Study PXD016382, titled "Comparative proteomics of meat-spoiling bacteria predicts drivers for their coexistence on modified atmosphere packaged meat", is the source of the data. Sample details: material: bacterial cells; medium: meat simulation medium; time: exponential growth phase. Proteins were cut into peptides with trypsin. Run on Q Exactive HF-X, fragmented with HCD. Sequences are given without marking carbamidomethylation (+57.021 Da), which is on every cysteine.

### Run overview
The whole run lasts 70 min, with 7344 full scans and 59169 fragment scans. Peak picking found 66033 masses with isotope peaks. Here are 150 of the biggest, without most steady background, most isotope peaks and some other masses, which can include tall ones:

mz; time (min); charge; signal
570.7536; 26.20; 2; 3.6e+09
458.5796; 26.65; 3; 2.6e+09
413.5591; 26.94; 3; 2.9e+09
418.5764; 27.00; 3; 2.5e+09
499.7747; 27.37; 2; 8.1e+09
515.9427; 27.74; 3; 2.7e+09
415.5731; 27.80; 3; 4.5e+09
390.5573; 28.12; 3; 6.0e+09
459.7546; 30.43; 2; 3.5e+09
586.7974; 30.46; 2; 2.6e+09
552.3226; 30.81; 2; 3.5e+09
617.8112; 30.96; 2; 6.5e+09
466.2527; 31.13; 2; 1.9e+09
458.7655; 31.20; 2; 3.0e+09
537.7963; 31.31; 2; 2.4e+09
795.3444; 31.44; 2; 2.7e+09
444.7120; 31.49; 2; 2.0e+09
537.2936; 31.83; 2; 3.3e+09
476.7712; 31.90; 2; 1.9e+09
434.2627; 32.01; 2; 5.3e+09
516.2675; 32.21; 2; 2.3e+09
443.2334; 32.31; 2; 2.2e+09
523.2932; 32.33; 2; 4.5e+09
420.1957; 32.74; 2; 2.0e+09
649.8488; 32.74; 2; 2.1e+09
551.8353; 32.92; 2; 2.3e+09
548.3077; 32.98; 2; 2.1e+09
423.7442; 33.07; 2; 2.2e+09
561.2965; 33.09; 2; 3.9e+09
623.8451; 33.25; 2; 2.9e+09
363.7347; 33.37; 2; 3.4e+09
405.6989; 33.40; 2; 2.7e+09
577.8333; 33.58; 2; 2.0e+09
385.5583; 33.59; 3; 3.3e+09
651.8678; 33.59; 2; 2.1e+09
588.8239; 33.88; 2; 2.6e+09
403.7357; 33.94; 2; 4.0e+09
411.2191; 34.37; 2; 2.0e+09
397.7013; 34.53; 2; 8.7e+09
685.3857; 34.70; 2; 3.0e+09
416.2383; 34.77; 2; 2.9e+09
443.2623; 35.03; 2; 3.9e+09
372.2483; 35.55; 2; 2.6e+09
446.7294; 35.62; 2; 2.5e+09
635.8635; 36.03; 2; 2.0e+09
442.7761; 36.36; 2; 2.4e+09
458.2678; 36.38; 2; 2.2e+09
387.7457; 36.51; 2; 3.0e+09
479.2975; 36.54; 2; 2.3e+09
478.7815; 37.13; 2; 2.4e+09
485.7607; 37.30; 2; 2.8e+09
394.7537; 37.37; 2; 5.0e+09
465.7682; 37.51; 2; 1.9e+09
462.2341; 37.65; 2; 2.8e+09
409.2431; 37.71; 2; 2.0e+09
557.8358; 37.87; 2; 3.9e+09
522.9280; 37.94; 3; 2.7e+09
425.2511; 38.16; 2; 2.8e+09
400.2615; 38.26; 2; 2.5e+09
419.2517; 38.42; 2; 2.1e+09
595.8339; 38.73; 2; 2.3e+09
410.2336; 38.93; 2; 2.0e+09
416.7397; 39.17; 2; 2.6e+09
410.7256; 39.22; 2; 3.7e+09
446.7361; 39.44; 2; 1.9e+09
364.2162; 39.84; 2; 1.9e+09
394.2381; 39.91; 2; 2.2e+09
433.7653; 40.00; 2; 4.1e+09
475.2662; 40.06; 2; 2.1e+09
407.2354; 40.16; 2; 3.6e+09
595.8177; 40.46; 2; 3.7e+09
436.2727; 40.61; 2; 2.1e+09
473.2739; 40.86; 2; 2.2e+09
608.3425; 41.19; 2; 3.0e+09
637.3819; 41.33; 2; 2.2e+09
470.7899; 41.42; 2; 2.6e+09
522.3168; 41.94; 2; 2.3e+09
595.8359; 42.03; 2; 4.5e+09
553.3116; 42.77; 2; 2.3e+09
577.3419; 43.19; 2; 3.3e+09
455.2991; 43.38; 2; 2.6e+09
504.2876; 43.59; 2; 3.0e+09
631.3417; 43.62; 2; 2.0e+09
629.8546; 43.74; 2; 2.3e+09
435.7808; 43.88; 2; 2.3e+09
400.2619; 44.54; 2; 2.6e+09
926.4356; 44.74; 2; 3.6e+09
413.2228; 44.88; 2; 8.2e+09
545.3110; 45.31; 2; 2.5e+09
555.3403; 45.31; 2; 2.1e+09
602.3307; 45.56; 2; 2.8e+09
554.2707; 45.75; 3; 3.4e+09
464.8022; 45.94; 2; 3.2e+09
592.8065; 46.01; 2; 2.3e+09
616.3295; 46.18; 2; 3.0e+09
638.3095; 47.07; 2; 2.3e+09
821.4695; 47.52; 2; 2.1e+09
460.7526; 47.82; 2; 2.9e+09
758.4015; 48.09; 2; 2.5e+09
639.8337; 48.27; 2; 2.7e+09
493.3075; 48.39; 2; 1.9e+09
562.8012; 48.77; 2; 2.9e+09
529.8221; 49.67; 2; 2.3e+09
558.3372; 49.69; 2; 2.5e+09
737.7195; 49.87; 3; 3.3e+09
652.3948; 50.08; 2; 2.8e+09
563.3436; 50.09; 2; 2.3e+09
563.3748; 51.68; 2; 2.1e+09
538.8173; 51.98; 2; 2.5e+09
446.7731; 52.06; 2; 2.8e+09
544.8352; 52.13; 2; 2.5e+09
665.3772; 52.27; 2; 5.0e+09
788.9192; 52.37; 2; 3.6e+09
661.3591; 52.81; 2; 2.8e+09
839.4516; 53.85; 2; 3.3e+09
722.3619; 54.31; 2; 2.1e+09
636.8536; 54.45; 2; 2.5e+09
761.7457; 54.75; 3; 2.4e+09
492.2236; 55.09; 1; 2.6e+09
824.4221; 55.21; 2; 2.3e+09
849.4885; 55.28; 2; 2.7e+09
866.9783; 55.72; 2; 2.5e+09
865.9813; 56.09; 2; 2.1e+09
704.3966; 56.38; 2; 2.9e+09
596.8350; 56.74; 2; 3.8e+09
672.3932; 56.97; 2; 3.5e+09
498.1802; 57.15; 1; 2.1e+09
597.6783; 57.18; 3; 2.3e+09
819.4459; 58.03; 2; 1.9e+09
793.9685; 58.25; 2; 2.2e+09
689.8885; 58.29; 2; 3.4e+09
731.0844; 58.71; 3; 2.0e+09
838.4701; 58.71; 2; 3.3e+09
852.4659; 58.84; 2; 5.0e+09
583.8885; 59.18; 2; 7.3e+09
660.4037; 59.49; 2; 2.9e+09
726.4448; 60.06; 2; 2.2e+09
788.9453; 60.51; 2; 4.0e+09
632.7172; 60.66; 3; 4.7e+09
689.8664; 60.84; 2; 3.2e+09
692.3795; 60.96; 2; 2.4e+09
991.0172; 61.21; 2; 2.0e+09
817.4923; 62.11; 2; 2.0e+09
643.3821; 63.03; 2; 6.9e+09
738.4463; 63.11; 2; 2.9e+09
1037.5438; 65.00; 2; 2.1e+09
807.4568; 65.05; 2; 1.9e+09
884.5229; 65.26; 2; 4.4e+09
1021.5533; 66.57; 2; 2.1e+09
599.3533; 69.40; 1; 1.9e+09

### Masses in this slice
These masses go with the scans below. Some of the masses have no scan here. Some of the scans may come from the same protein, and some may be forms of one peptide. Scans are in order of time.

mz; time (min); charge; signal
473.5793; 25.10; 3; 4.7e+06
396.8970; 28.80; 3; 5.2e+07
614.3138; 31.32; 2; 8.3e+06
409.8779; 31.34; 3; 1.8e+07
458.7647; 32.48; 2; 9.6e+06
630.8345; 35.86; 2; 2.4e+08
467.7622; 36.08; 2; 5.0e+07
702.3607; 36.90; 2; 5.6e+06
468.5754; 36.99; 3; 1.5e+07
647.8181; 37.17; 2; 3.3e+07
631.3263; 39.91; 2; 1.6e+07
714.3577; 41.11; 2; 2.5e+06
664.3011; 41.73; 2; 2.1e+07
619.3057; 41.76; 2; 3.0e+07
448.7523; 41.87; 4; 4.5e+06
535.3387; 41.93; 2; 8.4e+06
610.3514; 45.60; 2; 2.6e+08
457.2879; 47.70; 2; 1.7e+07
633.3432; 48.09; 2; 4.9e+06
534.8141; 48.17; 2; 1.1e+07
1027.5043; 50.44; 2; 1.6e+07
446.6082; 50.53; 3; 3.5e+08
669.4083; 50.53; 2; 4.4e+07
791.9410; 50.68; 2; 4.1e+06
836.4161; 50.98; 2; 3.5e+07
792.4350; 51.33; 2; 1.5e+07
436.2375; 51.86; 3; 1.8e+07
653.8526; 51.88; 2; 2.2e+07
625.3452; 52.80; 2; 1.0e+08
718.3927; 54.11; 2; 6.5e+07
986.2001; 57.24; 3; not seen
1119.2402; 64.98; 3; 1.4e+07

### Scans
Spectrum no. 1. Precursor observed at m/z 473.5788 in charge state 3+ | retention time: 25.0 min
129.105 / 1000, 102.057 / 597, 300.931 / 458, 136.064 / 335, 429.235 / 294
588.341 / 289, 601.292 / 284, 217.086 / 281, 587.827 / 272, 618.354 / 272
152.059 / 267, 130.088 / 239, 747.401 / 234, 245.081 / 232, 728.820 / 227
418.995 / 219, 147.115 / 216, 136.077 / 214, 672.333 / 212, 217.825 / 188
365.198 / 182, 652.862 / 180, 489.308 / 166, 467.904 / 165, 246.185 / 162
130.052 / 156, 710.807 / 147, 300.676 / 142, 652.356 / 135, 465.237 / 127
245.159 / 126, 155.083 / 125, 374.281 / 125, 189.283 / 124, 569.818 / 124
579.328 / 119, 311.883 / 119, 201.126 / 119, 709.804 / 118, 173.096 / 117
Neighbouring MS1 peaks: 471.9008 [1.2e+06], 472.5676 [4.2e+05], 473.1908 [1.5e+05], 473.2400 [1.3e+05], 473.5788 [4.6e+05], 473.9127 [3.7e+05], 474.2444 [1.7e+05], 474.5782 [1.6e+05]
Fragment matches:
ion	m/z
immonium E	102.057
y1-H2O	129.105
y1-NH3	130.088
y1	147.115
a2	217.086
b2	245.081
y4 2+	245.159
y2	246.185
y5-H2O 2+	300.676
y6-H2O 2+	365.198
y3	374.281
y8-H2O 2+	465.237
prec-NH3 3+	467.904
y4	489.308
y10 2+	587.827
b5	601.292
y5	618.354
y11 2+	652.356
y11 2+ iso1	652.862
b6	672.333
y6	747.401
First choice: DEKVEAEEDKVK
Assignment confidence: 99%
Next best: nothing close
From: L-lactate permease (lctP, A0A2X0QCT8)

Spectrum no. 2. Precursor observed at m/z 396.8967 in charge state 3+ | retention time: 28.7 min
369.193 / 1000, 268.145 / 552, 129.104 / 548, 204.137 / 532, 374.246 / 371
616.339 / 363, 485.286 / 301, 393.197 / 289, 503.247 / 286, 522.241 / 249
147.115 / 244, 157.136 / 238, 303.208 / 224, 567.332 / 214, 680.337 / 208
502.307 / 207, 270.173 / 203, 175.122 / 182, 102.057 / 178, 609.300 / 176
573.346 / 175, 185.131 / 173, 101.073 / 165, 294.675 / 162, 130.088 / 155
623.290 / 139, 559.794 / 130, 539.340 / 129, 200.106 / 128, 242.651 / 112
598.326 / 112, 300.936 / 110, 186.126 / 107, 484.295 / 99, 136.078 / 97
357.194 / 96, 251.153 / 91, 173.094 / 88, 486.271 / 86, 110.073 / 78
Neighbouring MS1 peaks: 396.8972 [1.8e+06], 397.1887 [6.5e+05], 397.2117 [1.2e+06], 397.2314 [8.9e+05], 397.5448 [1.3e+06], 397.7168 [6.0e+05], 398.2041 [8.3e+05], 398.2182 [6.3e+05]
Fragment matches:
ion	m/z
immonium Q	101.073
immonium E	102.057
y1-H2O	129.104
y1-NH3	130.088
y1	147.115
y2-H2O	186.126
y2	204.137
y3	303.208
y4	374.246
y5	502.307
b5	503.247
y6	573.346
b6-H2O	598.326
b6	616.339
First choice: GSKTELAQAVGK
Assignment confidence: 99%
Next best: nothing close
From: Large ribosomal subunit protein uL18 (rplR, A0A1D2LJI8)

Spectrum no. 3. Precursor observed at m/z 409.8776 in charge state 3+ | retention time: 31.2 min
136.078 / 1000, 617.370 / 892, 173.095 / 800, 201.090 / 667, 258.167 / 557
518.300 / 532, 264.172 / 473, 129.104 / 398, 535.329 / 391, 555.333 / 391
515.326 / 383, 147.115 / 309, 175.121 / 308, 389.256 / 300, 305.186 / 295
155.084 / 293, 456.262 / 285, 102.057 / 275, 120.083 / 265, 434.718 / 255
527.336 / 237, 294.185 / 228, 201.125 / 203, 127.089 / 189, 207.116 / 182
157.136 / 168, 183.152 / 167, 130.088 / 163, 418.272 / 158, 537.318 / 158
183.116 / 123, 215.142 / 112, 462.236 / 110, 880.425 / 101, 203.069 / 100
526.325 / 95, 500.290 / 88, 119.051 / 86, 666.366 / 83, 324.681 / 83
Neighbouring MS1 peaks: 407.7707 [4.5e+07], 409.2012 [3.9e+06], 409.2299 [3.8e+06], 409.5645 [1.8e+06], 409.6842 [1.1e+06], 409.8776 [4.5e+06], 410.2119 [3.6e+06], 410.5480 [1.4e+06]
Fragment matches:
ion	m/z
immonium F	120.083
y1-NH3	130.088
immonium Y	136.078
y1	147.115
a2	207.116
y2	294.185
b4	462.236
y7	880.425
First choice: YAINNKDDFK
Assignment confidence: 90%
Next best: nothing close
From: LytR family transcriptional regulator (CNY62_07020, A0A1D2LB03)

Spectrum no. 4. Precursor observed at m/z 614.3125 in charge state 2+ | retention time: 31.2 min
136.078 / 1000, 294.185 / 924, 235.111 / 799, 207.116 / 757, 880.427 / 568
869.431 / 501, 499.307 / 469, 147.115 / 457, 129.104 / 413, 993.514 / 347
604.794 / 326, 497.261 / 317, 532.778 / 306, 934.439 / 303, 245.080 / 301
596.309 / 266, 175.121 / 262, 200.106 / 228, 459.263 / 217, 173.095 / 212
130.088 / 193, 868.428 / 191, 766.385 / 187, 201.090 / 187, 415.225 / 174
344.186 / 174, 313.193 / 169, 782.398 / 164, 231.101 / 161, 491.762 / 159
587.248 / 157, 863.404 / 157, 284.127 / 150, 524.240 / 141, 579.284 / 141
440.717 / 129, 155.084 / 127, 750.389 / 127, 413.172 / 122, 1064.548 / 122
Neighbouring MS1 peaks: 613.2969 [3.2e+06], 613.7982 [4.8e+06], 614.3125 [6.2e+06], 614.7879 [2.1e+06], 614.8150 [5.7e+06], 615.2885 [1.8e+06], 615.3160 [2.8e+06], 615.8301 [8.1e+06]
Same neutral mass as scan 3, at another charge and at about the same time. The peaks in common include scan 3's y1, y2 and y7.
Fragment matches:
ion	m/z
y1-H2O	129.104
y1-NH3	130.088
immonium Y	136.078
y1	147.115
a2	207.116
b2	235.111
y2	294.185
y7 2+	440.717
y8 2+	497.261
y4	524.240
y9 2+	532.778
y6	766.385
y7-NH3	863.404
y7	880.427
b8	934.439
y8	993.514
y9	1064.548
First choice: YAINNKDDFK
Assignment confidence: 99%
Next best: nothing close
From: LytR family transcriptional regulator (CNY62_07020, A0A1D2LB03)

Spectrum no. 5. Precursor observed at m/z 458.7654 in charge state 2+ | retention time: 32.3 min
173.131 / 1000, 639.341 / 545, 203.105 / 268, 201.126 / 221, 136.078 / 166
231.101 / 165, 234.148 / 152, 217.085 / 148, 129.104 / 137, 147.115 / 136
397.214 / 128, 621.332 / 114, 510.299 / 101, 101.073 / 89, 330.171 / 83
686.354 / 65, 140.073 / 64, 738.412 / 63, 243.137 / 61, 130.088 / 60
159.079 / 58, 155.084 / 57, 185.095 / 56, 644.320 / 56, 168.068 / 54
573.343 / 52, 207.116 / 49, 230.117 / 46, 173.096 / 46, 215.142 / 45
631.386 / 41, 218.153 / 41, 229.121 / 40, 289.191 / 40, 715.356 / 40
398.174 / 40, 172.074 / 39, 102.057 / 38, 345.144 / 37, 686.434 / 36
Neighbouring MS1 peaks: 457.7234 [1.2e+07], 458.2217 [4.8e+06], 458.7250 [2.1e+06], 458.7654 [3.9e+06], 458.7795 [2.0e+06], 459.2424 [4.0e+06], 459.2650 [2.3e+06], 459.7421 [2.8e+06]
Against scan 2, the neutral mass is about 272.15 Da lighter. Recurring here: that scan's y1 and y6. Moved by the same mass: scan 2's b5 to 231.101 (b2 here).
Fragment matches:
ion	m/z
y1-NH3	130.088
y1	147.115
a2	203.105
b2	231.101
y5-NH3 2+	243.137
b4-H2O	397.214
y6	573.343
First choice: TELAQAVGK
Assignment confidence: 90%
Next best: nothing close
From: Large ribosomal subunit protein uL18 (rplR, A0A1D2LJI8)

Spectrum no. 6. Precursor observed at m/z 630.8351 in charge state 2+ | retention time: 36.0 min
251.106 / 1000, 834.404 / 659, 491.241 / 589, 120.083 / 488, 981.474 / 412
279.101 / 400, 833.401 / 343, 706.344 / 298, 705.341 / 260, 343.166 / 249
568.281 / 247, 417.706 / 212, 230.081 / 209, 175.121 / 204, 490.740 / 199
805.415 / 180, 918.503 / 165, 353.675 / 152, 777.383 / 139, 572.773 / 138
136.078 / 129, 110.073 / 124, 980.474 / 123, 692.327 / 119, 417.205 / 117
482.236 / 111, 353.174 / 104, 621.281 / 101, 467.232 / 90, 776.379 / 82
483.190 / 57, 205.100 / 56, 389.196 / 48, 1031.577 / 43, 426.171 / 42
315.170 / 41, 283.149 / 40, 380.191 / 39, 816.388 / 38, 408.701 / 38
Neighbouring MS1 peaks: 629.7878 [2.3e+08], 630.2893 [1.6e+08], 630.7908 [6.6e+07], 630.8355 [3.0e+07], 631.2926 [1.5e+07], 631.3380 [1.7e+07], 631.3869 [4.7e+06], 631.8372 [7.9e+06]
Fragment matches:
ion	m/z
b2	230.081
a3	315.170
b3	343.166
y6	692.327
y7	805.415
y8	918.503
y9	1031.577
First choice: NDIILSNESQK
Assignment confidence: 99%
Next best: nothing close
From: Bacteriocin immunity protein (BTBSAS_260014, A0A2X0S7H9)
Likely interfering peptide: DYFGAHTYER [z=2] - y1 175.121, b2 279.101, b3 426.171, y3 467.232, b4 483.190, y4 568.281, y5 705.341, y6 776.379, y7 833.401, y8 980.474

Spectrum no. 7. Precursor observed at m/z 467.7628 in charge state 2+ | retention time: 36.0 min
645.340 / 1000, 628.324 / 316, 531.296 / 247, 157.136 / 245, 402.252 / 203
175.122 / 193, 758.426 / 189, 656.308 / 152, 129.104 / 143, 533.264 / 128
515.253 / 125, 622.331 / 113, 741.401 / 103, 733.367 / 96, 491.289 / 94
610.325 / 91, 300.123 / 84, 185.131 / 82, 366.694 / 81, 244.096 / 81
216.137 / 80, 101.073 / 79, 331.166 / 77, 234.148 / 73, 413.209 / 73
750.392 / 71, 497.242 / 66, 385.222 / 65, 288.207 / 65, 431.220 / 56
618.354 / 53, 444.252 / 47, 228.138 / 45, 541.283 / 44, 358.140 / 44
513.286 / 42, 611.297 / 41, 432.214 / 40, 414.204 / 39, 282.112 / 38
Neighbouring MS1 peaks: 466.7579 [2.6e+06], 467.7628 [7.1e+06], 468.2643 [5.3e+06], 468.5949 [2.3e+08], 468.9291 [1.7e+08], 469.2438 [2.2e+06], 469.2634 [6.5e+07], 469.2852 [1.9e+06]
Fragment matches:
ion	m/z
immonium Q	101.073
y1-H2O	129.104
a2	157.136
b2	185.131
y2-H2O	216.137
y2	234.148
y7-H2O 2+	366.694
y5	491.289
y6	622.331
y7-NH3	733.367
y7	750.392
First choice: ALQMGSISK
Assignment confidence: 99%
Next best: nothing close
From: LytR family transcriptional regulator (CNY62_07020, A0A1D2LB03)

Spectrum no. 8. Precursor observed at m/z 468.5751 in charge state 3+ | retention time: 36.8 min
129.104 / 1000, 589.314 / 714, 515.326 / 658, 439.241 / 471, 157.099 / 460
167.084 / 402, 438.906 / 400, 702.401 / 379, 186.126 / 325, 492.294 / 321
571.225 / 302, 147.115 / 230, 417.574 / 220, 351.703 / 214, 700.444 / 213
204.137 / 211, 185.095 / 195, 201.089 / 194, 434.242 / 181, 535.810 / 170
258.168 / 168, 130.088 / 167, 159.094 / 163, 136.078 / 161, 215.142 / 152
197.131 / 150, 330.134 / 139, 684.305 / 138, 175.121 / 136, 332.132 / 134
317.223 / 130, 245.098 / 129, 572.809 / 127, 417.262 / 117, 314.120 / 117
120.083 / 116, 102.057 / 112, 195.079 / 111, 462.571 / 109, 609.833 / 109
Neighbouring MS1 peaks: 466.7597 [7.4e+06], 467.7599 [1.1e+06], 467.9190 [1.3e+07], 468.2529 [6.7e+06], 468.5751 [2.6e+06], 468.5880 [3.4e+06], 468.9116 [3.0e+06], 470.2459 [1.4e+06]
Fragment matches:
ion	m/z
immonium E	102.057
y1	175.121
b3-NH3	314.120
internal AEE	330.134
y6 2+	351.703
y3	417.262
prec-H2O 3+	462.571
b5-H2O	571.225
y10 2+	572.809
y5	589.314
b6-H2O	684.305
y6	702.401
First choice: QMAEEILGDNKR
Assignment confidence: 90%
Next best: nothing close
From: UDP-N-acetylglucosamine 2-epimerase (non-hydrolyzing) (mnaA, A0A2X0PVK8)
Likely interfering peptide: SPM[Oxidation]SPWGKPTLGK [z=3] - y1 147.115, b2 185.095, y2 204.137, y3 317.223, b3 332.132, y5 515.326, y7 700.444

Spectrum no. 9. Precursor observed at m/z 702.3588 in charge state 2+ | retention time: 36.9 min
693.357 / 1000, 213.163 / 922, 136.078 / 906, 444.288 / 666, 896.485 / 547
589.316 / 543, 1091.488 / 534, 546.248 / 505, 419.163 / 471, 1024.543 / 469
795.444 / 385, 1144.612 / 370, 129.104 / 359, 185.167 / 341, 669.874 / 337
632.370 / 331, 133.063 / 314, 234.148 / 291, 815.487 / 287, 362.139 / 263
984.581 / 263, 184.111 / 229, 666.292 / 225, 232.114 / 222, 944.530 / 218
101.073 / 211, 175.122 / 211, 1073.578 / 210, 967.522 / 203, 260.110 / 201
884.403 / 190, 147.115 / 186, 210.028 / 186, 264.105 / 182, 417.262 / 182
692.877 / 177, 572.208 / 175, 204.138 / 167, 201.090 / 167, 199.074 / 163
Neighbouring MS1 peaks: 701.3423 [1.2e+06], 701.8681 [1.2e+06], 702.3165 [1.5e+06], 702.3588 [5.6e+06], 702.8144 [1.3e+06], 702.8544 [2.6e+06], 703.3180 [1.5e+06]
Same neutral mass as scan 8, at another charge and at about the same time. Shared peaks include that scan's y1, y3 and y5.
Fragment matches:
ion	m/z
a1	101.073
y1	175.122
a2	232.114
b2	260.110
y3	417.262
b5-NH3	572.208
y5	589.316
prec-H2O 2+	693.357
y7	815.487
y8	944.530
y9	1073.578
y10	1144.612
First choice: QMAEEILGDNKR
Assignment confidence: 99%
Next best: nothing close
From: UDP-N-acetylglucosamine 2-epimerase (non-hydrolyzing) (mnaA, A0A2X0PVK8)

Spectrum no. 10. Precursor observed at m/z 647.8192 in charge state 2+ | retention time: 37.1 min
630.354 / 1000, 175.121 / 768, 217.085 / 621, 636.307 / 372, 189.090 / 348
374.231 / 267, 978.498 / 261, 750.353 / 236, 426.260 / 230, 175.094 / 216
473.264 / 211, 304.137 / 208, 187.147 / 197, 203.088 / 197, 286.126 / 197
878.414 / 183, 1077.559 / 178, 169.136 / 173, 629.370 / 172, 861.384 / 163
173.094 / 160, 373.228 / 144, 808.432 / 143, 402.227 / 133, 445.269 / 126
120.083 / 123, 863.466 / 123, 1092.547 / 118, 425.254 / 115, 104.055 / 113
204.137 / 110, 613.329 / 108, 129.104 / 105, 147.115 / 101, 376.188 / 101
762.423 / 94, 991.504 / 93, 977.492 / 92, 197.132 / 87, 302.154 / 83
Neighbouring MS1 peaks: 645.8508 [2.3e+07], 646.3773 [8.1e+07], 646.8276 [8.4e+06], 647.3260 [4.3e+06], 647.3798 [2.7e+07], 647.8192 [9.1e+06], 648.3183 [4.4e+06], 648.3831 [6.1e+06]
Fragment matches:
ion	m/z
immonium M	104.055
y1-H2O	129.104
y1	147.115
a2	175.094
b2	203.088
y2	204.137
b3-H2O	286.126
b3	304.137
y4	376.188
y6	636.307
y7	750.353
y8-NH3	861.384
y8	878.414
y9	991.504
y10	1092.547
First choice: MATIQNPYGDGK
Assignment confidence: 99%
Next best: nothing close
From: UDP-N-acetylglucosamine 2-epimerase (non-hydrolyzing) (mnaA, A0A2X0PVK8)

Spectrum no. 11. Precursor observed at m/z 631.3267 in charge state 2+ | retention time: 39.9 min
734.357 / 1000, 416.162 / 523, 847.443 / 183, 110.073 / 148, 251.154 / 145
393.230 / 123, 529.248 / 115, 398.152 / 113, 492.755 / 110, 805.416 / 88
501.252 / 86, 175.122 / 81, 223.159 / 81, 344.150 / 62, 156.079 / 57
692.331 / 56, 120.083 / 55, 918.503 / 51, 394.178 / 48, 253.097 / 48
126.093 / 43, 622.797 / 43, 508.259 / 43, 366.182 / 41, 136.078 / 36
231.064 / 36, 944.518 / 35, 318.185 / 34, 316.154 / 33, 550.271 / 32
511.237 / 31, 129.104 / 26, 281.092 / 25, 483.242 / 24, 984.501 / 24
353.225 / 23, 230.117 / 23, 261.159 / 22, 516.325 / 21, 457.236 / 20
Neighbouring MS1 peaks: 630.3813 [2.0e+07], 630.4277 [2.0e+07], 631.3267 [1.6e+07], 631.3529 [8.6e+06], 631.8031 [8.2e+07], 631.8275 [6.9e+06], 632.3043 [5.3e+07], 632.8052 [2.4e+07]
Compared with scan 6, the neutral mass is about 0.98 Da heavier. The peaks in common include scan 6's y6, y7 and y8. Moved by the same mass: that scan's b2 to 231.064, b3 to 344.150.
Fragment matches:
ion	m/z
y1-H2O	129.104
b2	231.064
a3	316.154
b3	344.150
b4	457.236
y6	692.331
y7	805.416
y8	918.503
First choice: N[Deamidated]DIILSNESQK
Assignment confidence: 75%
Next best: nothing close
From: Bacteriocin immunity protein (BTBSAS_260014, A0A2X0S7H9), if the peptide is right

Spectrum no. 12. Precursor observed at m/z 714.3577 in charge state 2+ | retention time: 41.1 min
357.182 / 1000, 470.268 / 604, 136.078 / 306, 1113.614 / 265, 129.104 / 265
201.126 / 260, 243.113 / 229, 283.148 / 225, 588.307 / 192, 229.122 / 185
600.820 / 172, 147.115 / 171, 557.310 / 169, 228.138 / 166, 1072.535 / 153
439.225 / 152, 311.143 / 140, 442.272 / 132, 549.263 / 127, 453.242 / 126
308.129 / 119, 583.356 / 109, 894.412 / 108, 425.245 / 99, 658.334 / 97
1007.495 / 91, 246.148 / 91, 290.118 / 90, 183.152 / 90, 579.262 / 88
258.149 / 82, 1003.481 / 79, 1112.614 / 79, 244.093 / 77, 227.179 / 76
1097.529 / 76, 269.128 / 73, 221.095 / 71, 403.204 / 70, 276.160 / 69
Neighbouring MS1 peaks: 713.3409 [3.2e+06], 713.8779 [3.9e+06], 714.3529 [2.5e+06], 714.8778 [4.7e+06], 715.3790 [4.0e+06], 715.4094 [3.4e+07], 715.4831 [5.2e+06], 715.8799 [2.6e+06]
Fragment matches:
ion	m/z
y1-H2O	129.104
immonium Y	136.078
y1	147.115
b2	221.095
b3-H2O	290.118
b3	308.129
b4-H2O	403.204
y5	579.262
y8	894.412
b10-NH3	1003.481
y9	1007.495
First choice: YGSIIDTVGNNM[Oxidation]K
Assignment confidence: 99%
Next best: nothing close
From: LytR family transcriptional regulator (CNY62_07020, A0A1D2LB03)

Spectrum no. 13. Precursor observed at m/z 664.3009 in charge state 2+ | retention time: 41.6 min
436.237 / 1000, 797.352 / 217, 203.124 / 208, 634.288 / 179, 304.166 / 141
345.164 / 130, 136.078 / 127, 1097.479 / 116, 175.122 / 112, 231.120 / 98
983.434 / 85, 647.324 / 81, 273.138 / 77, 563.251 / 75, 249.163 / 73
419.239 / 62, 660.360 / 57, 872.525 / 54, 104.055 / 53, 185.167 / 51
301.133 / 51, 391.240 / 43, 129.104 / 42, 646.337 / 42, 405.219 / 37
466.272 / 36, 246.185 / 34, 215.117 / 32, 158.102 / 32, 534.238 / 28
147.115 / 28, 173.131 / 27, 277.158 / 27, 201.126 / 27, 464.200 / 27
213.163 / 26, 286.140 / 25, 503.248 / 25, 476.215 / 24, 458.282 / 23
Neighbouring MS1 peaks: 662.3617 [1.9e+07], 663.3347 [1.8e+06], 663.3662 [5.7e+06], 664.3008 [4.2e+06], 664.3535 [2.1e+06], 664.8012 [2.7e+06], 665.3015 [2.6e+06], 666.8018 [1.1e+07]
Fragment matches:
ion	m/z
immonium M	104.055
immonium Y	136.078
y1	175.122
a2	203.124
b2	231.120
internal NW-CO	273.138
internal NW	301.133
y2	304.166
b3	345.164
internal NWY	464.200
y4	476.215
y5	563.251
y6	634.288
y7	797.352
y8	983.434
y9	1097.479
First choice: MVNWYASGDER
Assignment confidence: 99%
Next best: nothing close
From: Bacteriocin immunity protein (BTBSAS_260014, A0A2X0S7H9)

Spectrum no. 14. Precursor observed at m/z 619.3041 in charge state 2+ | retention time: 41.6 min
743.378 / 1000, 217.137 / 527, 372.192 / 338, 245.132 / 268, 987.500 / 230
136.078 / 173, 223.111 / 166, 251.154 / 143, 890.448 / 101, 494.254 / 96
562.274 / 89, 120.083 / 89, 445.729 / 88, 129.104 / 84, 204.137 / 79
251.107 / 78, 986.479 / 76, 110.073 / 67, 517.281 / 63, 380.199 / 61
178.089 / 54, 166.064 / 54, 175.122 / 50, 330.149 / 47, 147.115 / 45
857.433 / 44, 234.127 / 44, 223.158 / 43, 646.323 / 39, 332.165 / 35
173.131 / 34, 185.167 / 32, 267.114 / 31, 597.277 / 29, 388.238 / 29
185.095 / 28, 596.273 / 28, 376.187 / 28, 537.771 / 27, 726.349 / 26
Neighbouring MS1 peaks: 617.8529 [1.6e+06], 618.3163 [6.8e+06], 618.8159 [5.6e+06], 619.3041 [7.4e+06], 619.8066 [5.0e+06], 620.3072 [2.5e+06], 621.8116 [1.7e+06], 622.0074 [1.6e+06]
Fragment matches:
ion	m/z
immonium F	120.083
immonium Y	136.078
y1	175.122
internal SP	185.095
internal PF-CO	217.137
a2	223.111
internal PF	245.132
b2	251.107
b3-H2O	330.149
internal SPF	332.165
y6 2+	372.192
y3	388.238
y7 2+	445.729
y8 2+	494.254
y4	517.281
y9 2+	537.771
y5	646.323
y6-NH3	726.349
y6	743.378
y7	890.448
y8	987.500
First choice: YSPFPEEVNR
Assignment confidence: 99%
Next best: nothing close
From: UDP-N-acetylglucosamine 2-epimerase (non-hydrolyzing) (mnaA, A0A2X0PVK8)

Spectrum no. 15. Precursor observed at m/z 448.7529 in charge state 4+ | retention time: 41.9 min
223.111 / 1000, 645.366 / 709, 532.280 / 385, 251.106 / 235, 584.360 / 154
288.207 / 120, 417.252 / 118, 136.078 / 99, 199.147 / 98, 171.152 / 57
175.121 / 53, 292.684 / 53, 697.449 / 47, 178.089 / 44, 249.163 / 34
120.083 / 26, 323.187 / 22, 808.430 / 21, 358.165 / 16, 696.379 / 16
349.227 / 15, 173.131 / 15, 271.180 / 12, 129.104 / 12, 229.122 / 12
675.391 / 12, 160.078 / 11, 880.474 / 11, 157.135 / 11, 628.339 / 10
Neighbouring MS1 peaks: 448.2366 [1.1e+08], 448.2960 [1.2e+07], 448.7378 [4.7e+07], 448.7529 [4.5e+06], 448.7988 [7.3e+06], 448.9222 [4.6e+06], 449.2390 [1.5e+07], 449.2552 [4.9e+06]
Fragment matches:
ion	m/z
y1	175.121
y5-H2O	628.339
y11 2+	675.391
y7	880.474
First choice: EEALELVKPHLTEQR
Assignment confidence: 60%
Next best: nothing close
From: bis(5'-nucleosyl)-tetraphosphatase (symmetrical) (yqeK, A0A1D2LGG1), if the peptide is right

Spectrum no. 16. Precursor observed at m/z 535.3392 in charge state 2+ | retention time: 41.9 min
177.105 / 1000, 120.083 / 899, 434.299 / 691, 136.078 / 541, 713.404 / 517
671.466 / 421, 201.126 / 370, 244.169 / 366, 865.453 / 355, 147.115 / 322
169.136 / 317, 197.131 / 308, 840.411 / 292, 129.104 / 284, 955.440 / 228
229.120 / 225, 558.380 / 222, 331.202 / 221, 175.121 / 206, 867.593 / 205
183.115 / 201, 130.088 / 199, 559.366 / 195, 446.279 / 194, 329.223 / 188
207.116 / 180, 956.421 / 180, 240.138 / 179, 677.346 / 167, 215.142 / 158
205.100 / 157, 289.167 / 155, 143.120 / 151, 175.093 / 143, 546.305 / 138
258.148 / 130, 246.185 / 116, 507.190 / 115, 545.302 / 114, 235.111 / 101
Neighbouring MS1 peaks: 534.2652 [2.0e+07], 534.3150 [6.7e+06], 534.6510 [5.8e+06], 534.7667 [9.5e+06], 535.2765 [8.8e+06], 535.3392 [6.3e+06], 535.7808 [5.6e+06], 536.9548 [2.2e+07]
Fragment matches:
ion	m/z
a2	175.093
y1	175.121
y8 2+	434.299
y5	558.380
y6	671.466
y8	867.593
First choice: MAPVIAALKR
Assignment confidence: 90%
Next best: nothing close
From: UDP-N-acetylglucosamine 2-epimerase (non-hydrolyzing) (mnaA, A0A2X0PVK8)

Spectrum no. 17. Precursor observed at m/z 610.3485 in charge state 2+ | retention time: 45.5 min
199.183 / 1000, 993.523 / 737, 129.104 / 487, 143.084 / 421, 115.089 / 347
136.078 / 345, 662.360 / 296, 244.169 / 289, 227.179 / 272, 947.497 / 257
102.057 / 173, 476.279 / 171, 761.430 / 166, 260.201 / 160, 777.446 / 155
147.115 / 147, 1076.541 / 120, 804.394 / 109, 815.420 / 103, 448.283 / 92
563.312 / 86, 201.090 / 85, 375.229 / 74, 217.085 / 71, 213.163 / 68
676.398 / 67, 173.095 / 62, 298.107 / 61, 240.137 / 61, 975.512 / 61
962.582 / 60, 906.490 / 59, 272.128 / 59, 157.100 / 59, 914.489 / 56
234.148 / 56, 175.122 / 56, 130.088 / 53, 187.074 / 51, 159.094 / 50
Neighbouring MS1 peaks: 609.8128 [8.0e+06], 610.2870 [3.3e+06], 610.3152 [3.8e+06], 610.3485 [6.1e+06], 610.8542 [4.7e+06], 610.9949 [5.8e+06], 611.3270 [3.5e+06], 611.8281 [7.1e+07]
Fragment matches:
ion	m/z
immonium E	102.057
y1-H2O	129.104
y1-NH3	130.088
y1	147.115
a2	199.183
b2	227.179
y2	234.148
y4	448.283
y5	563.312
y6	676.398
y7	777.446
y8	906.490
y9-H2O	975.512
y9	993.523
First choice: LISETIDTLSK
Assignment confidence: 90%
Next best: nothing close
From: Bacteriocin immunity protein (BTBSAS_260014, A0A2X0S7H9)
Likely interfering peptide: AAEGEVWTDLK [z=2] - b2 143.084, y2 260.201, b3 272.128, y3 375.229, y4 476.279, y5 662.360, y6 761.430, y8 947.497, y9 1076.541

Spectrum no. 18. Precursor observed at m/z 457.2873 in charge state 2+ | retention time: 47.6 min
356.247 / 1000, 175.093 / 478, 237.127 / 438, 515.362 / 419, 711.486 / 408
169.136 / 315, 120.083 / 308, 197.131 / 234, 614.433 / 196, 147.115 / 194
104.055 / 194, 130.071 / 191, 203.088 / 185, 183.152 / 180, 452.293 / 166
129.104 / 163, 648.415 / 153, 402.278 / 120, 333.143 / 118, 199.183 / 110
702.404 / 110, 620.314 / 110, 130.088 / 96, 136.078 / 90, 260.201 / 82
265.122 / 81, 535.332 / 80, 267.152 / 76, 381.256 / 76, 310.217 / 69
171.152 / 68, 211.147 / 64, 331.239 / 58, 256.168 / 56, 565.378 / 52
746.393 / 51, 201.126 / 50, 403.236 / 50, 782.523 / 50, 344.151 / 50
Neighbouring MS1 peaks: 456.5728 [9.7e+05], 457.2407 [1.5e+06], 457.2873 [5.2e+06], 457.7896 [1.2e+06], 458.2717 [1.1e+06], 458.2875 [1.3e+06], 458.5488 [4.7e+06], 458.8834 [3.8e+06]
Relative to scan 16, this peptide measures about 156.10 Da lighter. Moved by the same mass, divided by the ion's charge: that scan's y5 to 402.278 (y4 here), y6 to 515.362 (y5 here), y8 to 711.486 (y7 here), y8 2+ to 356.247 (y7 2+ here).
Fragment matches:
ion	m/z
immonium M	104.055
y1-H2O	129.104
y1-NH3	130.088
y1	147.115
internal PV-CO	169.136
a2	175.093
internal PV	197.131
b2	203.088
internal IAA	256.168
y2	260.201
internal PVI	310.217
y3	331.239
y7 2+	356.247
internal APVI	381.256
y4	402.278
internal PVIAA	452.293
y5	515.362
internal PVIAAL	565.378
y6	614.433
y7	711.486
y8	782.523
First choice: MAPVIAALK
Assignment confidence: 99%
Next best: nothing close
From: UDP-N-acetylglucosamine 2-epimerase (non-hydrolyzing) (mnaA, A0A2X0PVK8)

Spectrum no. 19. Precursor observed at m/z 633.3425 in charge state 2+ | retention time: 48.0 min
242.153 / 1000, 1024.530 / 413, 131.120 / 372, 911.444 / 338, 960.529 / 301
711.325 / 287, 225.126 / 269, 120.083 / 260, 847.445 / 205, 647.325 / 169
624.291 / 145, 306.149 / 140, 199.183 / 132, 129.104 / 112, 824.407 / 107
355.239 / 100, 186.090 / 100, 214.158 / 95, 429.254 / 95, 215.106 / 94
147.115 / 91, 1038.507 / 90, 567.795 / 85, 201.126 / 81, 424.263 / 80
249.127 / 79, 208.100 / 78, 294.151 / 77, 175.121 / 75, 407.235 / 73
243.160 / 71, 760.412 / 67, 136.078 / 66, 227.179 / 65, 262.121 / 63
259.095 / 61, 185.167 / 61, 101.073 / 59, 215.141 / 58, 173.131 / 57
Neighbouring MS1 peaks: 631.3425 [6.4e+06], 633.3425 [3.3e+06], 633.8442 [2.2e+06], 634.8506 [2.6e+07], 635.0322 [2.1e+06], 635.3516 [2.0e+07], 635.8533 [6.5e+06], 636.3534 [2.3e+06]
Fragment matches:
ion	m/z
immonium Q	101.073
y1-H2O	129.104
y1	147.115
internal LS-CO	173.131
internal LS	201.126
a2	214.158
b2-NH3	225.126
b2	242.153
y2	294.151
b3	355.239
y3	407.235
b4-H2O	424.263
y10-H2O 2+	567.795
y5	624.291
y6-CH4SO	647.325
y6	711.325
y7-CH4SO	760.412
y7	824.407
y8-CH4SO	847.445
y8	911.444
y9-CH4SO	960.529
y9	1024.530
First choice: LQLSISGCLM[Oxidation]K
Assignment confidence: 99%
Next best: nothing close
From: Bacteriocin immunity protein (BTBSAS_260014, A0A2X0S7H9)

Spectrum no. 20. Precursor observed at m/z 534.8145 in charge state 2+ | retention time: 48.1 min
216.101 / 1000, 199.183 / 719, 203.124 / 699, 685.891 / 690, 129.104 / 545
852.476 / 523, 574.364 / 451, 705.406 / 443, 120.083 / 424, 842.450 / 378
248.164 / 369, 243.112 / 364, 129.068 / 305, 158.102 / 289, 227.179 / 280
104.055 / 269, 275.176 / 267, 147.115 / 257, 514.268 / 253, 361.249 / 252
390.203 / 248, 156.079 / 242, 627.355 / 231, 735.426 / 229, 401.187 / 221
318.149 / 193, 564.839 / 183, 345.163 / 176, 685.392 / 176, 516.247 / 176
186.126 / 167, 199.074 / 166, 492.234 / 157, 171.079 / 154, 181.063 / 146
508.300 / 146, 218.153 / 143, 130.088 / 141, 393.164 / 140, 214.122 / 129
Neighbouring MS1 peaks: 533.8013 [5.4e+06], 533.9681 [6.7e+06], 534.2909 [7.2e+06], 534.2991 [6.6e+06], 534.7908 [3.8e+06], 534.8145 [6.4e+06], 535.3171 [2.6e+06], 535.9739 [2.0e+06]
Fragment matches:
ion	m/z
y1	156.079
a2	199.183
b2	227.179
y2	243.112
y5	514.268
y6	627.355
y8	842.450
First choice: LLSQLSALSH
Assignment confidence: 99%
Next best: nothing close
From: Bacteriocin immunity protein (BTBSAS_260014, A0A2X0S7H9)

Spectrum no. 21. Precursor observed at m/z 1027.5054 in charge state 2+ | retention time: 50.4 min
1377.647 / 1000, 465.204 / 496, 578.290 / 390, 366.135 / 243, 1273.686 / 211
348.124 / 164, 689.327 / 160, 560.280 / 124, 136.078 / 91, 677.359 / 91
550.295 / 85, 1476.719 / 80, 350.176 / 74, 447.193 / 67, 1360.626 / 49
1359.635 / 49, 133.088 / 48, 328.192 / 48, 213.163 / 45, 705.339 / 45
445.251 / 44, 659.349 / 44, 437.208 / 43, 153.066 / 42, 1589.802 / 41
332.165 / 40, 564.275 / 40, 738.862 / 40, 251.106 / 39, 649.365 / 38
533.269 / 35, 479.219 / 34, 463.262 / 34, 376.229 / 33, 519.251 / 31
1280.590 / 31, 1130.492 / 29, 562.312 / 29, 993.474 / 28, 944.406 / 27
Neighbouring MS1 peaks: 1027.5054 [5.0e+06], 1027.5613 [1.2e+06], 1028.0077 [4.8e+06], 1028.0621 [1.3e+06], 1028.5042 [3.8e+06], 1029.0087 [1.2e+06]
Fragment matches:
ion	m/z
immonium Y	136.078
internal VL	213.163
internal SY	251.106
internal SYV-H2O	332.165
b3-H2O	348.124
internal SYV	350.176
b3	366.135
internal YVL	376.229
a4	437.208
b4-H2O	447.193
internal SYVL	463.262
b4	465.204
a5	550.295
b5-H2O	560.280
y4	562.312
b5	578.290
a6	649.365
b6-H2O	659.349
b6	677.359
y12 2+	689.327
y13 2+	738.862
y8	993.474
y11	1280.590
y12-H2O	1359.635
y12-NH3	1360.626
y12	1377.647
y13	1476.719
y14	1589.802
First choice: DSYVLVPGTENSTEQWTK
Assignment confidence: 90%
Next best: nothing close
From: LytR family transcriptional regulator (CNY62_07020, A0A1D2LB03)

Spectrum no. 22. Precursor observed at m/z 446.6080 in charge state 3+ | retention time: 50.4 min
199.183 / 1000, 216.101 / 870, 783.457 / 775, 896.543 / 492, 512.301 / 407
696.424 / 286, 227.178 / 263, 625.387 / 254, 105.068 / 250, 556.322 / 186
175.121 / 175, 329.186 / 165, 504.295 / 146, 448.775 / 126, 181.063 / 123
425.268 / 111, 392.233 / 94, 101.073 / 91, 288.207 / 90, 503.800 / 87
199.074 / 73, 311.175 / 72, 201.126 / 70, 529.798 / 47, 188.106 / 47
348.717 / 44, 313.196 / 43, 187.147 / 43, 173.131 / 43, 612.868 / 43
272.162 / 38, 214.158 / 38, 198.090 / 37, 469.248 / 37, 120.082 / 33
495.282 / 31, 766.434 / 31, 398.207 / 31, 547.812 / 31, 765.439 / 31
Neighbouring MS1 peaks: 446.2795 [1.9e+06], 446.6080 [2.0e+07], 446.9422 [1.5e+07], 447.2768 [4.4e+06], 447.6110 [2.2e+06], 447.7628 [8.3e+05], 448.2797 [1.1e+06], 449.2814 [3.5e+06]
Relative to scan 20, the neutral mass is about 269.19 Da heavier. Recurring here: that scan's b2. Moved by the same mass: scan 20's y1 to 425.268 (y3 here), y2 to 512.301 (y4 here), y5 to 783.457 (y7 here), y6 to 896.543 (y8 here).
Fragment matches:
ion	m/z
immonium Q	101.073
internal LS-CO	173.131
y1	175.121
internal SQ-CO	188.106
internal SQ-H2O	198.090
a2	199.183
internal LS	201.126
internal SQ	216.101
b2	227.178
internal LSA	272.162
y2	288.207
internal LSQ-H2O	311.175
y5 2+	313.196
internal LSQ	329.186
y6 2+	348.717
y7 2+	392.233
y3	425.268
y8 2+	448.775
y9-H2O 2+	503.800
y9-NH3 2+	504.295
y4	512.301
y10-NH3 2+	547.812
y10 2+	556.322
y11 2+	612.868
y5	625.387
y6	696.424
y7-NH3	766.434
y7	783.457
y8	896.543
First choice: LLSQLSALSHIR
Assignment confidence: 99%
Next best: nothing close
From: Bacteriocin immunity protein (BTBSAS_260014, A0A2X0S7H9)

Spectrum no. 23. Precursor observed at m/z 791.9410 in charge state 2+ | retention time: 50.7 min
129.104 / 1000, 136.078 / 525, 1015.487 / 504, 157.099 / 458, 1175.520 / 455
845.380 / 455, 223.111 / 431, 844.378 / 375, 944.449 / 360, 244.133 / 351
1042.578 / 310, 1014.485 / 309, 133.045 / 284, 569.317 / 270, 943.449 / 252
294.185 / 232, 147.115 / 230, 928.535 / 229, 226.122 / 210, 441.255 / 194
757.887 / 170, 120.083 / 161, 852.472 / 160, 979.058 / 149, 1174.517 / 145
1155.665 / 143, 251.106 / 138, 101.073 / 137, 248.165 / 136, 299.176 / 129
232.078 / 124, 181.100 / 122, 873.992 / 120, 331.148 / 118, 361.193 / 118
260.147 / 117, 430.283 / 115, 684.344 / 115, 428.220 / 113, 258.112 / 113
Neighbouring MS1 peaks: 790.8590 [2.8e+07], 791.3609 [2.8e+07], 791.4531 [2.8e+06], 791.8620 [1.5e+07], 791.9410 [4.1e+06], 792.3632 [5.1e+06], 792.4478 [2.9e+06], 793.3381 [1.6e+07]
Fragment matches:
ion	m/z
immonium Q	101.073
b3	299.176
b4	428.220
y4	430.283
y9	928.535
y10	1042.578
y11	1155.665
First choice: GLQELNGEQALALAR
Assignment confidence: 90%
Next best: nothing close
From: LytR family transcriptional regulator (CNY62_07020, A0A1D2LB03)
Likely interfering peptide: GVSYCAVCDGAFFK [z=2] - y1 147.115, b2 157.099, b3 244.133, y2 294.185, y3 441.255, y5 569.317, y6 684.344, y7 844.378, y8 943.449, y9 1014.485, y10 1174.517

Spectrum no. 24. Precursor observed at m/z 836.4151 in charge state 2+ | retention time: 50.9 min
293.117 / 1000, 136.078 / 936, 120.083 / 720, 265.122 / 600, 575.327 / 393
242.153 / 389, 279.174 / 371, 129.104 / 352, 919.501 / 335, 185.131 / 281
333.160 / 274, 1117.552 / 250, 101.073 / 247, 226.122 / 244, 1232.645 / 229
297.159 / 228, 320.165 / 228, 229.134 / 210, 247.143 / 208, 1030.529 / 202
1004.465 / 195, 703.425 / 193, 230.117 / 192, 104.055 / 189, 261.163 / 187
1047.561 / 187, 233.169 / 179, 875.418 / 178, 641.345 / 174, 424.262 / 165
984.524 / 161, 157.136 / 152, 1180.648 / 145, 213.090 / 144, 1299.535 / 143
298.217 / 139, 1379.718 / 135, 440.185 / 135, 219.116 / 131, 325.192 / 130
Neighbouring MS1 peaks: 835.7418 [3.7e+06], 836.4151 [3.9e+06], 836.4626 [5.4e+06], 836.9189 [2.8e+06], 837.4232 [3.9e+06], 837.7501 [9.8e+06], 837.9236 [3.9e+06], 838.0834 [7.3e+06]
Fragment matches:
ion	m/z
immonium Q	101.073
immonium F	120.083
immonium Y	136.078
internal AF	219.116
internal PQ	226.122
y2-H2O	261.163
a2	265.122
y2	279.174
b2	293.117
internal PQA	297.159
internal FGQ	333.160
b3	440.185
y5	575.327
y6	703.425
y8	919.501
y9-NH3	1030.529
y9	1047.561
y11	1232.645
y12	1379.718
First choice: YEFGQQSEKPQAFL
Assignment confidence: 99%
Next best: nothing close
From: UDP-N-acetylglucosamine 2-epimerase (non-hydrolyzing) (mnaA, A0A2X0PVK8)

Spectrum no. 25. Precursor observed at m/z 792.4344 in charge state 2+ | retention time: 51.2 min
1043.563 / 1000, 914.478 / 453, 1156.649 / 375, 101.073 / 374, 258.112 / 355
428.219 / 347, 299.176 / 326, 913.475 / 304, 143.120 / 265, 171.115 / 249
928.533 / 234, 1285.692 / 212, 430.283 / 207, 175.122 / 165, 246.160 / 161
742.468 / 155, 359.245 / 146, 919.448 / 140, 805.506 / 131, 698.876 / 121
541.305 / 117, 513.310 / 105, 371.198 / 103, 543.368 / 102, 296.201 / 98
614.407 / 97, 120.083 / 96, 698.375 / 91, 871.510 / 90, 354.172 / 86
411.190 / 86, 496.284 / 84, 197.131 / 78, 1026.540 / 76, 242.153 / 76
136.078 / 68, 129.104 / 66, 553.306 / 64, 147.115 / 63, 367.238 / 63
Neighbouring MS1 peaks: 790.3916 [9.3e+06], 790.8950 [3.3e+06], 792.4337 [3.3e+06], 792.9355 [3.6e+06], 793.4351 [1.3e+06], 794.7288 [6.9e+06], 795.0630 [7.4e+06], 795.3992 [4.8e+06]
Relative to scan 23, the neutral mass is about 0.99 Da heavier. Shared peaks include that scan's b3, b4, y4 and y9. Shifted by that mass: that scan's y10 to 1043.563, y11 to 1156.649.
Fragment matches:
ion	m/z
immonium Q	101.073
a2	143.120
b2	171.115
y1	175.122
internal LQ	242.153
y2	246.160
internal QE	258.112
b3	299.176
y3	359.245
internal LQE	371.198
b4-NH3	411.190
b4	428.219
y4	430.283
a5	513.310
b5	541.305
y5	543.368
y6	614.407
y13-H2O 2+	698.375
y13-H2O 2+ iso1	698.876
y7	742.468
y8	871.510
y9	928.533
y10-NH3	1026.540
y10	1043.563
y11	1156.649
y12	1285.692
First choice: GLQELN[Deamidated]GEQALALAR
Assignment confidence: 99%
Next best: nothing close
From: LytR family transcriptional regulator (CNY62_07020, A0A1D2LB03)

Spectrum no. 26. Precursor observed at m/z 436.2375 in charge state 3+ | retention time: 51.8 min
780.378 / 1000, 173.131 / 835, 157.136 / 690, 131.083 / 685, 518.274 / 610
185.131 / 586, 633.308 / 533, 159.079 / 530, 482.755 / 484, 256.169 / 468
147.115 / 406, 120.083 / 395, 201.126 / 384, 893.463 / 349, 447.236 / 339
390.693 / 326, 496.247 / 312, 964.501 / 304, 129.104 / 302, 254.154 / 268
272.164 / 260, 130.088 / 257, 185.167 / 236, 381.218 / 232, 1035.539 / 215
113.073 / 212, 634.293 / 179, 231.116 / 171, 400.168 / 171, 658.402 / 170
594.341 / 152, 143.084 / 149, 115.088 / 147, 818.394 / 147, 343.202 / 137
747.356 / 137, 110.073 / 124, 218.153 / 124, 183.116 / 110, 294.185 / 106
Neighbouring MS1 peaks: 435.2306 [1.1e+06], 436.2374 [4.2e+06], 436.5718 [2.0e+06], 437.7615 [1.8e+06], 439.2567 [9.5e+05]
Fragment matches:
ion	m/z
immonium H	110.073
internal AA-CO	115.088
immonium F	120.083
y1-H2O	129.104
y1-NH3	130.088
a2	131.083
internal AA	143.084
y1	147.115
internal LA-CO	157.136
b2	159.079
internal LA	185.131
y2-NH3	201.126
y2	218.153
b3-H2O	254.154
internal LAA	256.169
b3	272.164
b4	343.202
y3	381.218
y6 2+	390.693
internal FHD	400.168
y7 2+	447.236
y8 2+	482.755
y4	496.247
y9 2+	518.274
y5	633.308
y6	780.378
y7	893.463
y8	964.501
y9	1035.539
First choice: ASLAAIFHDYAK
Assignment confidence: 99%
Next best: nothing close
From: bis(5'-nucleosyl)-tetraphosphatase (symmetrical) (yqeK, A0A1D2LGG1)

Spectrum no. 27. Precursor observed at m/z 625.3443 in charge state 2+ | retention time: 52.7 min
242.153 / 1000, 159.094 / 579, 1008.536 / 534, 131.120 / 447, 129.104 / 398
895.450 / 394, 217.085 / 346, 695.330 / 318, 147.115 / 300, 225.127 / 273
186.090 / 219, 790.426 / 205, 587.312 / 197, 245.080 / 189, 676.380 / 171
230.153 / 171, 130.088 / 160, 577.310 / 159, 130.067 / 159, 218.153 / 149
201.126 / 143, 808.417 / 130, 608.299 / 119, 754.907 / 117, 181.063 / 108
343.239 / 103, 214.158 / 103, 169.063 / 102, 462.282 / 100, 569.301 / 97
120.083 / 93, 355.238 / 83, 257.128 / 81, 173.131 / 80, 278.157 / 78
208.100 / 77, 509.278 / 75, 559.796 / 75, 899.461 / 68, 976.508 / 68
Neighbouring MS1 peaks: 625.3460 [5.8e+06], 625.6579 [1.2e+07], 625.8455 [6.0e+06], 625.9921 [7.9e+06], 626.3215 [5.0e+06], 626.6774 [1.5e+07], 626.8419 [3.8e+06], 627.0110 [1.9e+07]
Against scan 19, the neutral mass is about 16.00 Da lighter. Shared peaks include that scan's b2, b3 and y1. Shifted by that mass: scan 19's y2 to 278.157, y5 to 608.299, y6 to 695.330, y7 to 808.417, y8 to 895.450.
Fragment matches:
ion	m/z
y1-H2O	129.104
y1-NH3	130.088
y1	147.115
internal LS-CO	173.131
internal LS	201.126
a2	214.158
b2-NH3	225.127
b2	242.153
y2	278.157
b3	355.238
y10-H2O 2+	559.796
y5	608.299
y6	695.330
y7	808.417
y8	895.450
y9	1008.536
First choice: LQLSISGCLMK
Assignment confidence: 99%
Next best: nothing close
From: Bacteriocin immunity protein (BTBSAS_260014, A0A2X0S7H9)
Likely interfering peptide: DETKIPTNWNVDMLAK [z=3] - y2 218.153, b2 245.080, y4 462.282, y5 577.310, b5 587.312, y6 676.380, y7 790.426, b8 899.461, y8 976.508

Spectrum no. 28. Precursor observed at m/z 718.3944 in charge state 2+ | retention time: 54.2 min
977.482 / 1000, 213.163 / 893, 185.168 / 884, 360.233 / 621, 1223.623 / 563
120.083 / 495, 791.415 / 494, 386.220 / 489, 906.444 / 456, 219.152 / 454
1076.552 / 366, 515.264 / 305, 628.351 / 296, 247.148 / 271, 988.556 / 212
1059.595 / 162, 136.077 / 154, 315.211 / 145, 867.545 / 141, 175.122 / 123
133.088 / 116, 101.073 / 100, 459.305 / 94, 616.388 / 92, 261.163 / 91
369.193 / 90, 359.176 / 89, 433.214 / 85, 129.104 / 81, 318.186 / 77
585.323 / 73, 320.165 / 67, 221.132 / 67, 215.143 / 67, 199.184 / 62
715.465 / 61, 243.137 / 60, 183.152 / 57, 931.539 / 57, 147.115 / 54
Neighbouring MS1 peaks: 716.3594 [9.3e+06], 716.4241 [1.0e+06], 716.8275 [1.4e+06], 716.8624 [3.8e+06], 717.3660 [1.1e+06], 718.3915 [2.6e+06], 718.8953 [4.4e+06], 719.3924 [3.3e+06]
Fragment matches:
ion	m/z
immonium F	120.083
immonium Y	136.077
y1	175.122
a2	185.168
b2	213.163
internal IE-CO	215.143
internal FV-CO	219.152
internal IE	243.137
internal FV	247.148
internal IF	261.163
internal FVA	318.186
b3	360.233
y3-NH3	369.193
y3	386.220
internal FVAD	433.214
b4	459.305
y4	515.264
y5	628.351
y6	791.415
y7	906.444
y8	977.482
y9	1076.552
y10	1223.623
First choice: VIFVADYIEPNR
Assignment confidence: 99%
Next best: nothing close
From: bis(5'-nucleosyl)-tetraphosphatase (symmetrical) (yqeK, A0A1D2LGG1)

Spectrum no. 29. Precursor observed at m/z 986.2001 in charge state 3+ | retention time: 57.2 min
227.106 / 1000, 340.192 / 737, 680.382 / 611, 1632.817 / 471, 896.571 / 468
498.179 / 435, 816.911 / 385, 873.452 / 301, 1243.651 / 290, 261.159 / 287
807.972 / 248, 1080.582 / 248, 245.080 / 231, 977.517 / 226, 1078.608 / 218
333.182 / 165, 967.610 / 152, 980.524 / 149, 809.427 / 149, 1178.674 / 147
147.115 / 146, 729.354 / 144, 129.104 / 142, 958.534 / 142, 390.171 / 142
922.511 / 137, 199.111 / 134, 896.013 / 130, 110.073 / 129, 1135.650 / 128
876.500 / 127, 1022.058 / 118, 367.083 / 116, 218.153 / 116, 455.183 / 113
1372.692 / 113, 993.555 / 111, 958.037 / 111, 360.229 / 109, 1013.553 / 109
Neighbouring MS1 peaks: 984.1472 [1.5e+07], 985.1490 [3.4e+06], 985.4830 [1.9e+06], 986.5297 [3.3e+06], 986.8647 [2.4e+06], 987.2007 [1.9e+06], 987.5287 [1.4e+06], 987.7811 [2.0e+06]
Fragment matches:
ion	m/z
immonium H	110.073
y1-H2O	129.104
y1	147.115
b2	245.080
y2	261.159
y3	360.229
b4-H2O	455.183
y15 2+	807.972
y16 2+	876.500
y9	896.571
y17 2+	958.037
y17 2+ iso1	958.534
y10	967.610
prec-NH3 3+	980.524
y18-NH3 2+	1013.553
y18 2+	1022.058
y19 2+	1078.608
y21 2+	1178.674
First choice: EDLDQSLLQYHPNLWHAPVGAVLVNK
Assignment confidence: 90%
Next best: nothing close
From: bis(5'-nucleosyl)-tetraphosphatase (symmetrical) (yqeK, A0A1D2LGG1)

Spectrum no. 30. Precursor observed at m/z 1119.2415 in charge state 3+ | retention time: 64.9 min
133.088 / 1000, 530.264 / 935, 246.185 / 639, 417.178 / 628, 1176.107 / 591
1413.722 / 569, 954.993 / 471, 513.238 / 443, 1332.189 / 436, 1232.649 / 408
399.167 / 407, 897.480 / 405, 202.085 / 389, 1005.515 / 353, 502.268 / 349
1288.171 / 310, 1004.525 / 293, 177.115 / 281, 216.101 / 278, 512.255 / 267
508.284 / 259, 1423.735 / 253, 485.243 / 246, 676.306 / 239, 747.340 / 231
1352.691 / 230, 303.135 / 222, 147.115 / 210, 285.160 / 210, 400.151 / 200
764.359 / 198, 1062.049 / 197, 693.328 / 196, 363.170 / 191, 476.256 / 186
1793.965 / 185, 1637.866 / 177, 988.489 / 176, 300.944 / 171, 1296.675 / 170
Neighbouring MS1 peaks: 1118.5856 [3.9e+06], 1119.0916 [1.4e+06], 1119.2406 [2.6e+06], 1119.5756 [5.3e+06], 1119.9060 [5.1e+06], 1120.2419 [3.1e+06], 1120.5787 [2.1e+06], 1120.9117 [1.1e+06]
Fragment matches:
ion	m/z
y1	147.115
b2	202.085
internal NT	216.101
y2	246.185
b3	303.135
internal YAQ	363.170
b4-H2O	399.167
b4-NH3	400.151
b4	417.178
internal IYAQ	476.256
a5	502.268
y4	508.284
b5-H2O	512.255
b5-NH3	513.238
b5	530.264
b6-NH3	676.306
b6	693.328
b7-NH3	747.340
y17 2+	897.480
y18 2+	954.993
b9-NH3	988.489
y19 2+	1004.525
b9	1005.515
y20 2+	1062.049
y22 2+	1176.107
y23 2+	1232.649
y24-NH3 2+	1288.171
y24 2+	1296.675
y25 2+	1332.189
y12	1352.691
y26 2+	1413.722
y13	1423.735
y15	1637.866
y17	1793.965
First choice: SNTNIYAQLIDDVN[Deamidated]GVTLASASNIEKDFDVK
Assignment confidence: 99%
Next best: nothing close
From: Large ribosomal subunit protein uL18 (rplR, A0A1D2LJI8)

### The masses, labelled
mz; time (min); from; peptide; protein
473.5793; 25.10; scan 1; DEKVEAEEDKVK; lctP
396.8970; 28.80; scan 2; GSKTELAQAVGK; rplR
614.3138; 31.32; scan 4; YAINNKDDFK; LytR family transcriptional regulator (A0A1D2LB03)
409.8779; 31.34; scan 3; YAINNKDDFK; LytR family transcriptional regulator (A0A1D2LB03)
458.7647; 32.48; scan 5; TELAQAVGK; rplR
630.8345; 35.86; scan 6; NDIILSNESQK; Bacteriocin immunity protein (A0A2X0S7H9)
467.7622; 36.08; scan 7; ALQMGSISK; LytR family transcriptional regulator (A0A1D2LB03)
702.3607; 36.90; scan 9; QMAEEILGDNKR; mnaA
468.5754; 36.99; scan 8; QMAEEILGDNKR; mnaA
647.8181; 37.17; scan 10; MATIQNPYGDGK; mnaA
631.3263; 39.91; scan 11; N[Deamidated]DIILSNESQK (uncertain); Bacteriocin immunity protein (A0A2X0S7H9), if the peptide is right
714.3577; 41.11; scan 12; YGSIIDTVGNNM[Oxidation]K; LytR family transcriptional regulator (A0A1D2LB03)
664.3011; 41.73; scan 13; MVNWYASGDER; Bacteriocin immunity protein (A0A2X0S7H9)
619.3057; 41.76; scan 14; YSPFPEEVNR; mnaA
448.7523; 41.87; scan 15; EEALELVKPHLTEQR (uncertain); yqeK, if the peptide is right
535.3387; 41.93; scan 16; MAPVIAALKR; mnaA
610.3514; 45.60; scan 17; LISETIDTLSK; Bacteriocin immunity protein (A0A2X0S7H9)
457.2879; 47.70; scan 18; MAPVIAALK; mnaA
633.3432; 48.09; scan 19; LQLSISGCLM[Oxidation]K; Bacteriocin immunity protein (A0A2X0S7H9)
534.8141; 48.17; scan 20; LLSQLSALSH; Bacteriocin immunity protein (A0A2X0S7H9)
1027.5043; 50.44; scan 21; DSYVLVPGTENSTEQWTK; LytR family transcriptional regulator (A0A1D2LB03)
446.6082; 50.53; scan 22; LLSQLSALSHIR; Bacteriocin immunity protein (A0A2X0S7H9)
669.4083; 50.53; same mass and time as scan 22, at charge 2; LLSQLSALSHIR; Bacteriocin immunity protein (A0A2X0S7H9)
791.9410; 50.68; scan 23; GLQELNGEQALALAR; LytR family transcriptional regulator (A0A1D2LB03)
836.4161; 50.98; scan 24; YEFGQQSEKPQAFL; mnaA
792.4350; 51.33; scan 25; GLQELN[Deamidated]GEQALALAR; LytR family transcriptional regulator (A0A1D2LB03)
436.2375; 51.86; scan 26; ASLAAIFHDYAK; yqeK
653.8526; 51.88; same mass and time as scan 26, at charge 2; ASLAAIFHDYAK; yqeK
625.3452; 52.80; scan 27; LQLSISGCLMK; Bacteriocin immunity protein (A0A2X0S7H9)
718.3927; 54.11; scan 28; VIFVADYIEPNR; yqeK
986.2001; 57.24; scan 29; EDLDQSLLQYHPNLWHAPVGAVLVNK; yqeK
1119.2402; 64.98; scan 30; SNTNIYAQLIDDVN[Deamidated]GVTLASASNIEKDFDVK; rplR

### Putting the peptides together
- Scans 2, 5 and 30: 3 peptides of Large ribosomal subunit protein uL18 (rplR, A0A1D2LJI8). These scans cover residues 36-78 of its 119 residues.
- Scans 3, 4, 7, 12, 21, 23 and 25: 5 peptides of LytR family transcriptional regulator (CNY62_07020, A0A1D2LB03). These scans cover residues 119-136, 207-221, 246-267 and 281-290 of its 359 residues.
- Scans 6, 13, 17, 19, 20, 22 and 27: 6 peptides of Bacteriocin immunity protein (BTBSAS_260014, A0A2X0S7H9). These scans cover residues 1-11, 18-28 and 59-92 of its 95 residues. Scan 11 may belong here too.
- Scans 8, 9, 10, 14, 16, 18 and 24: 6 peptides of UDP-N-acetylglucosamine 2-epimerase (non-hydrolyzing) (mnaA, A0A2X0PVK8). These scans cover residues 43-52, 153-162, 271-282, 367-378 and 389-402 of its 402 residues.
- Scans 26, 28 and 29: 3 peptides of bis(5'-nucleosyl)-tetraphosphatase (symmetrical) (yqeK, A0A1D2LGG1). These scans cover residues 43-54, 68-93 and 122-133 of its 196 residues. Scan 15 may belong here too.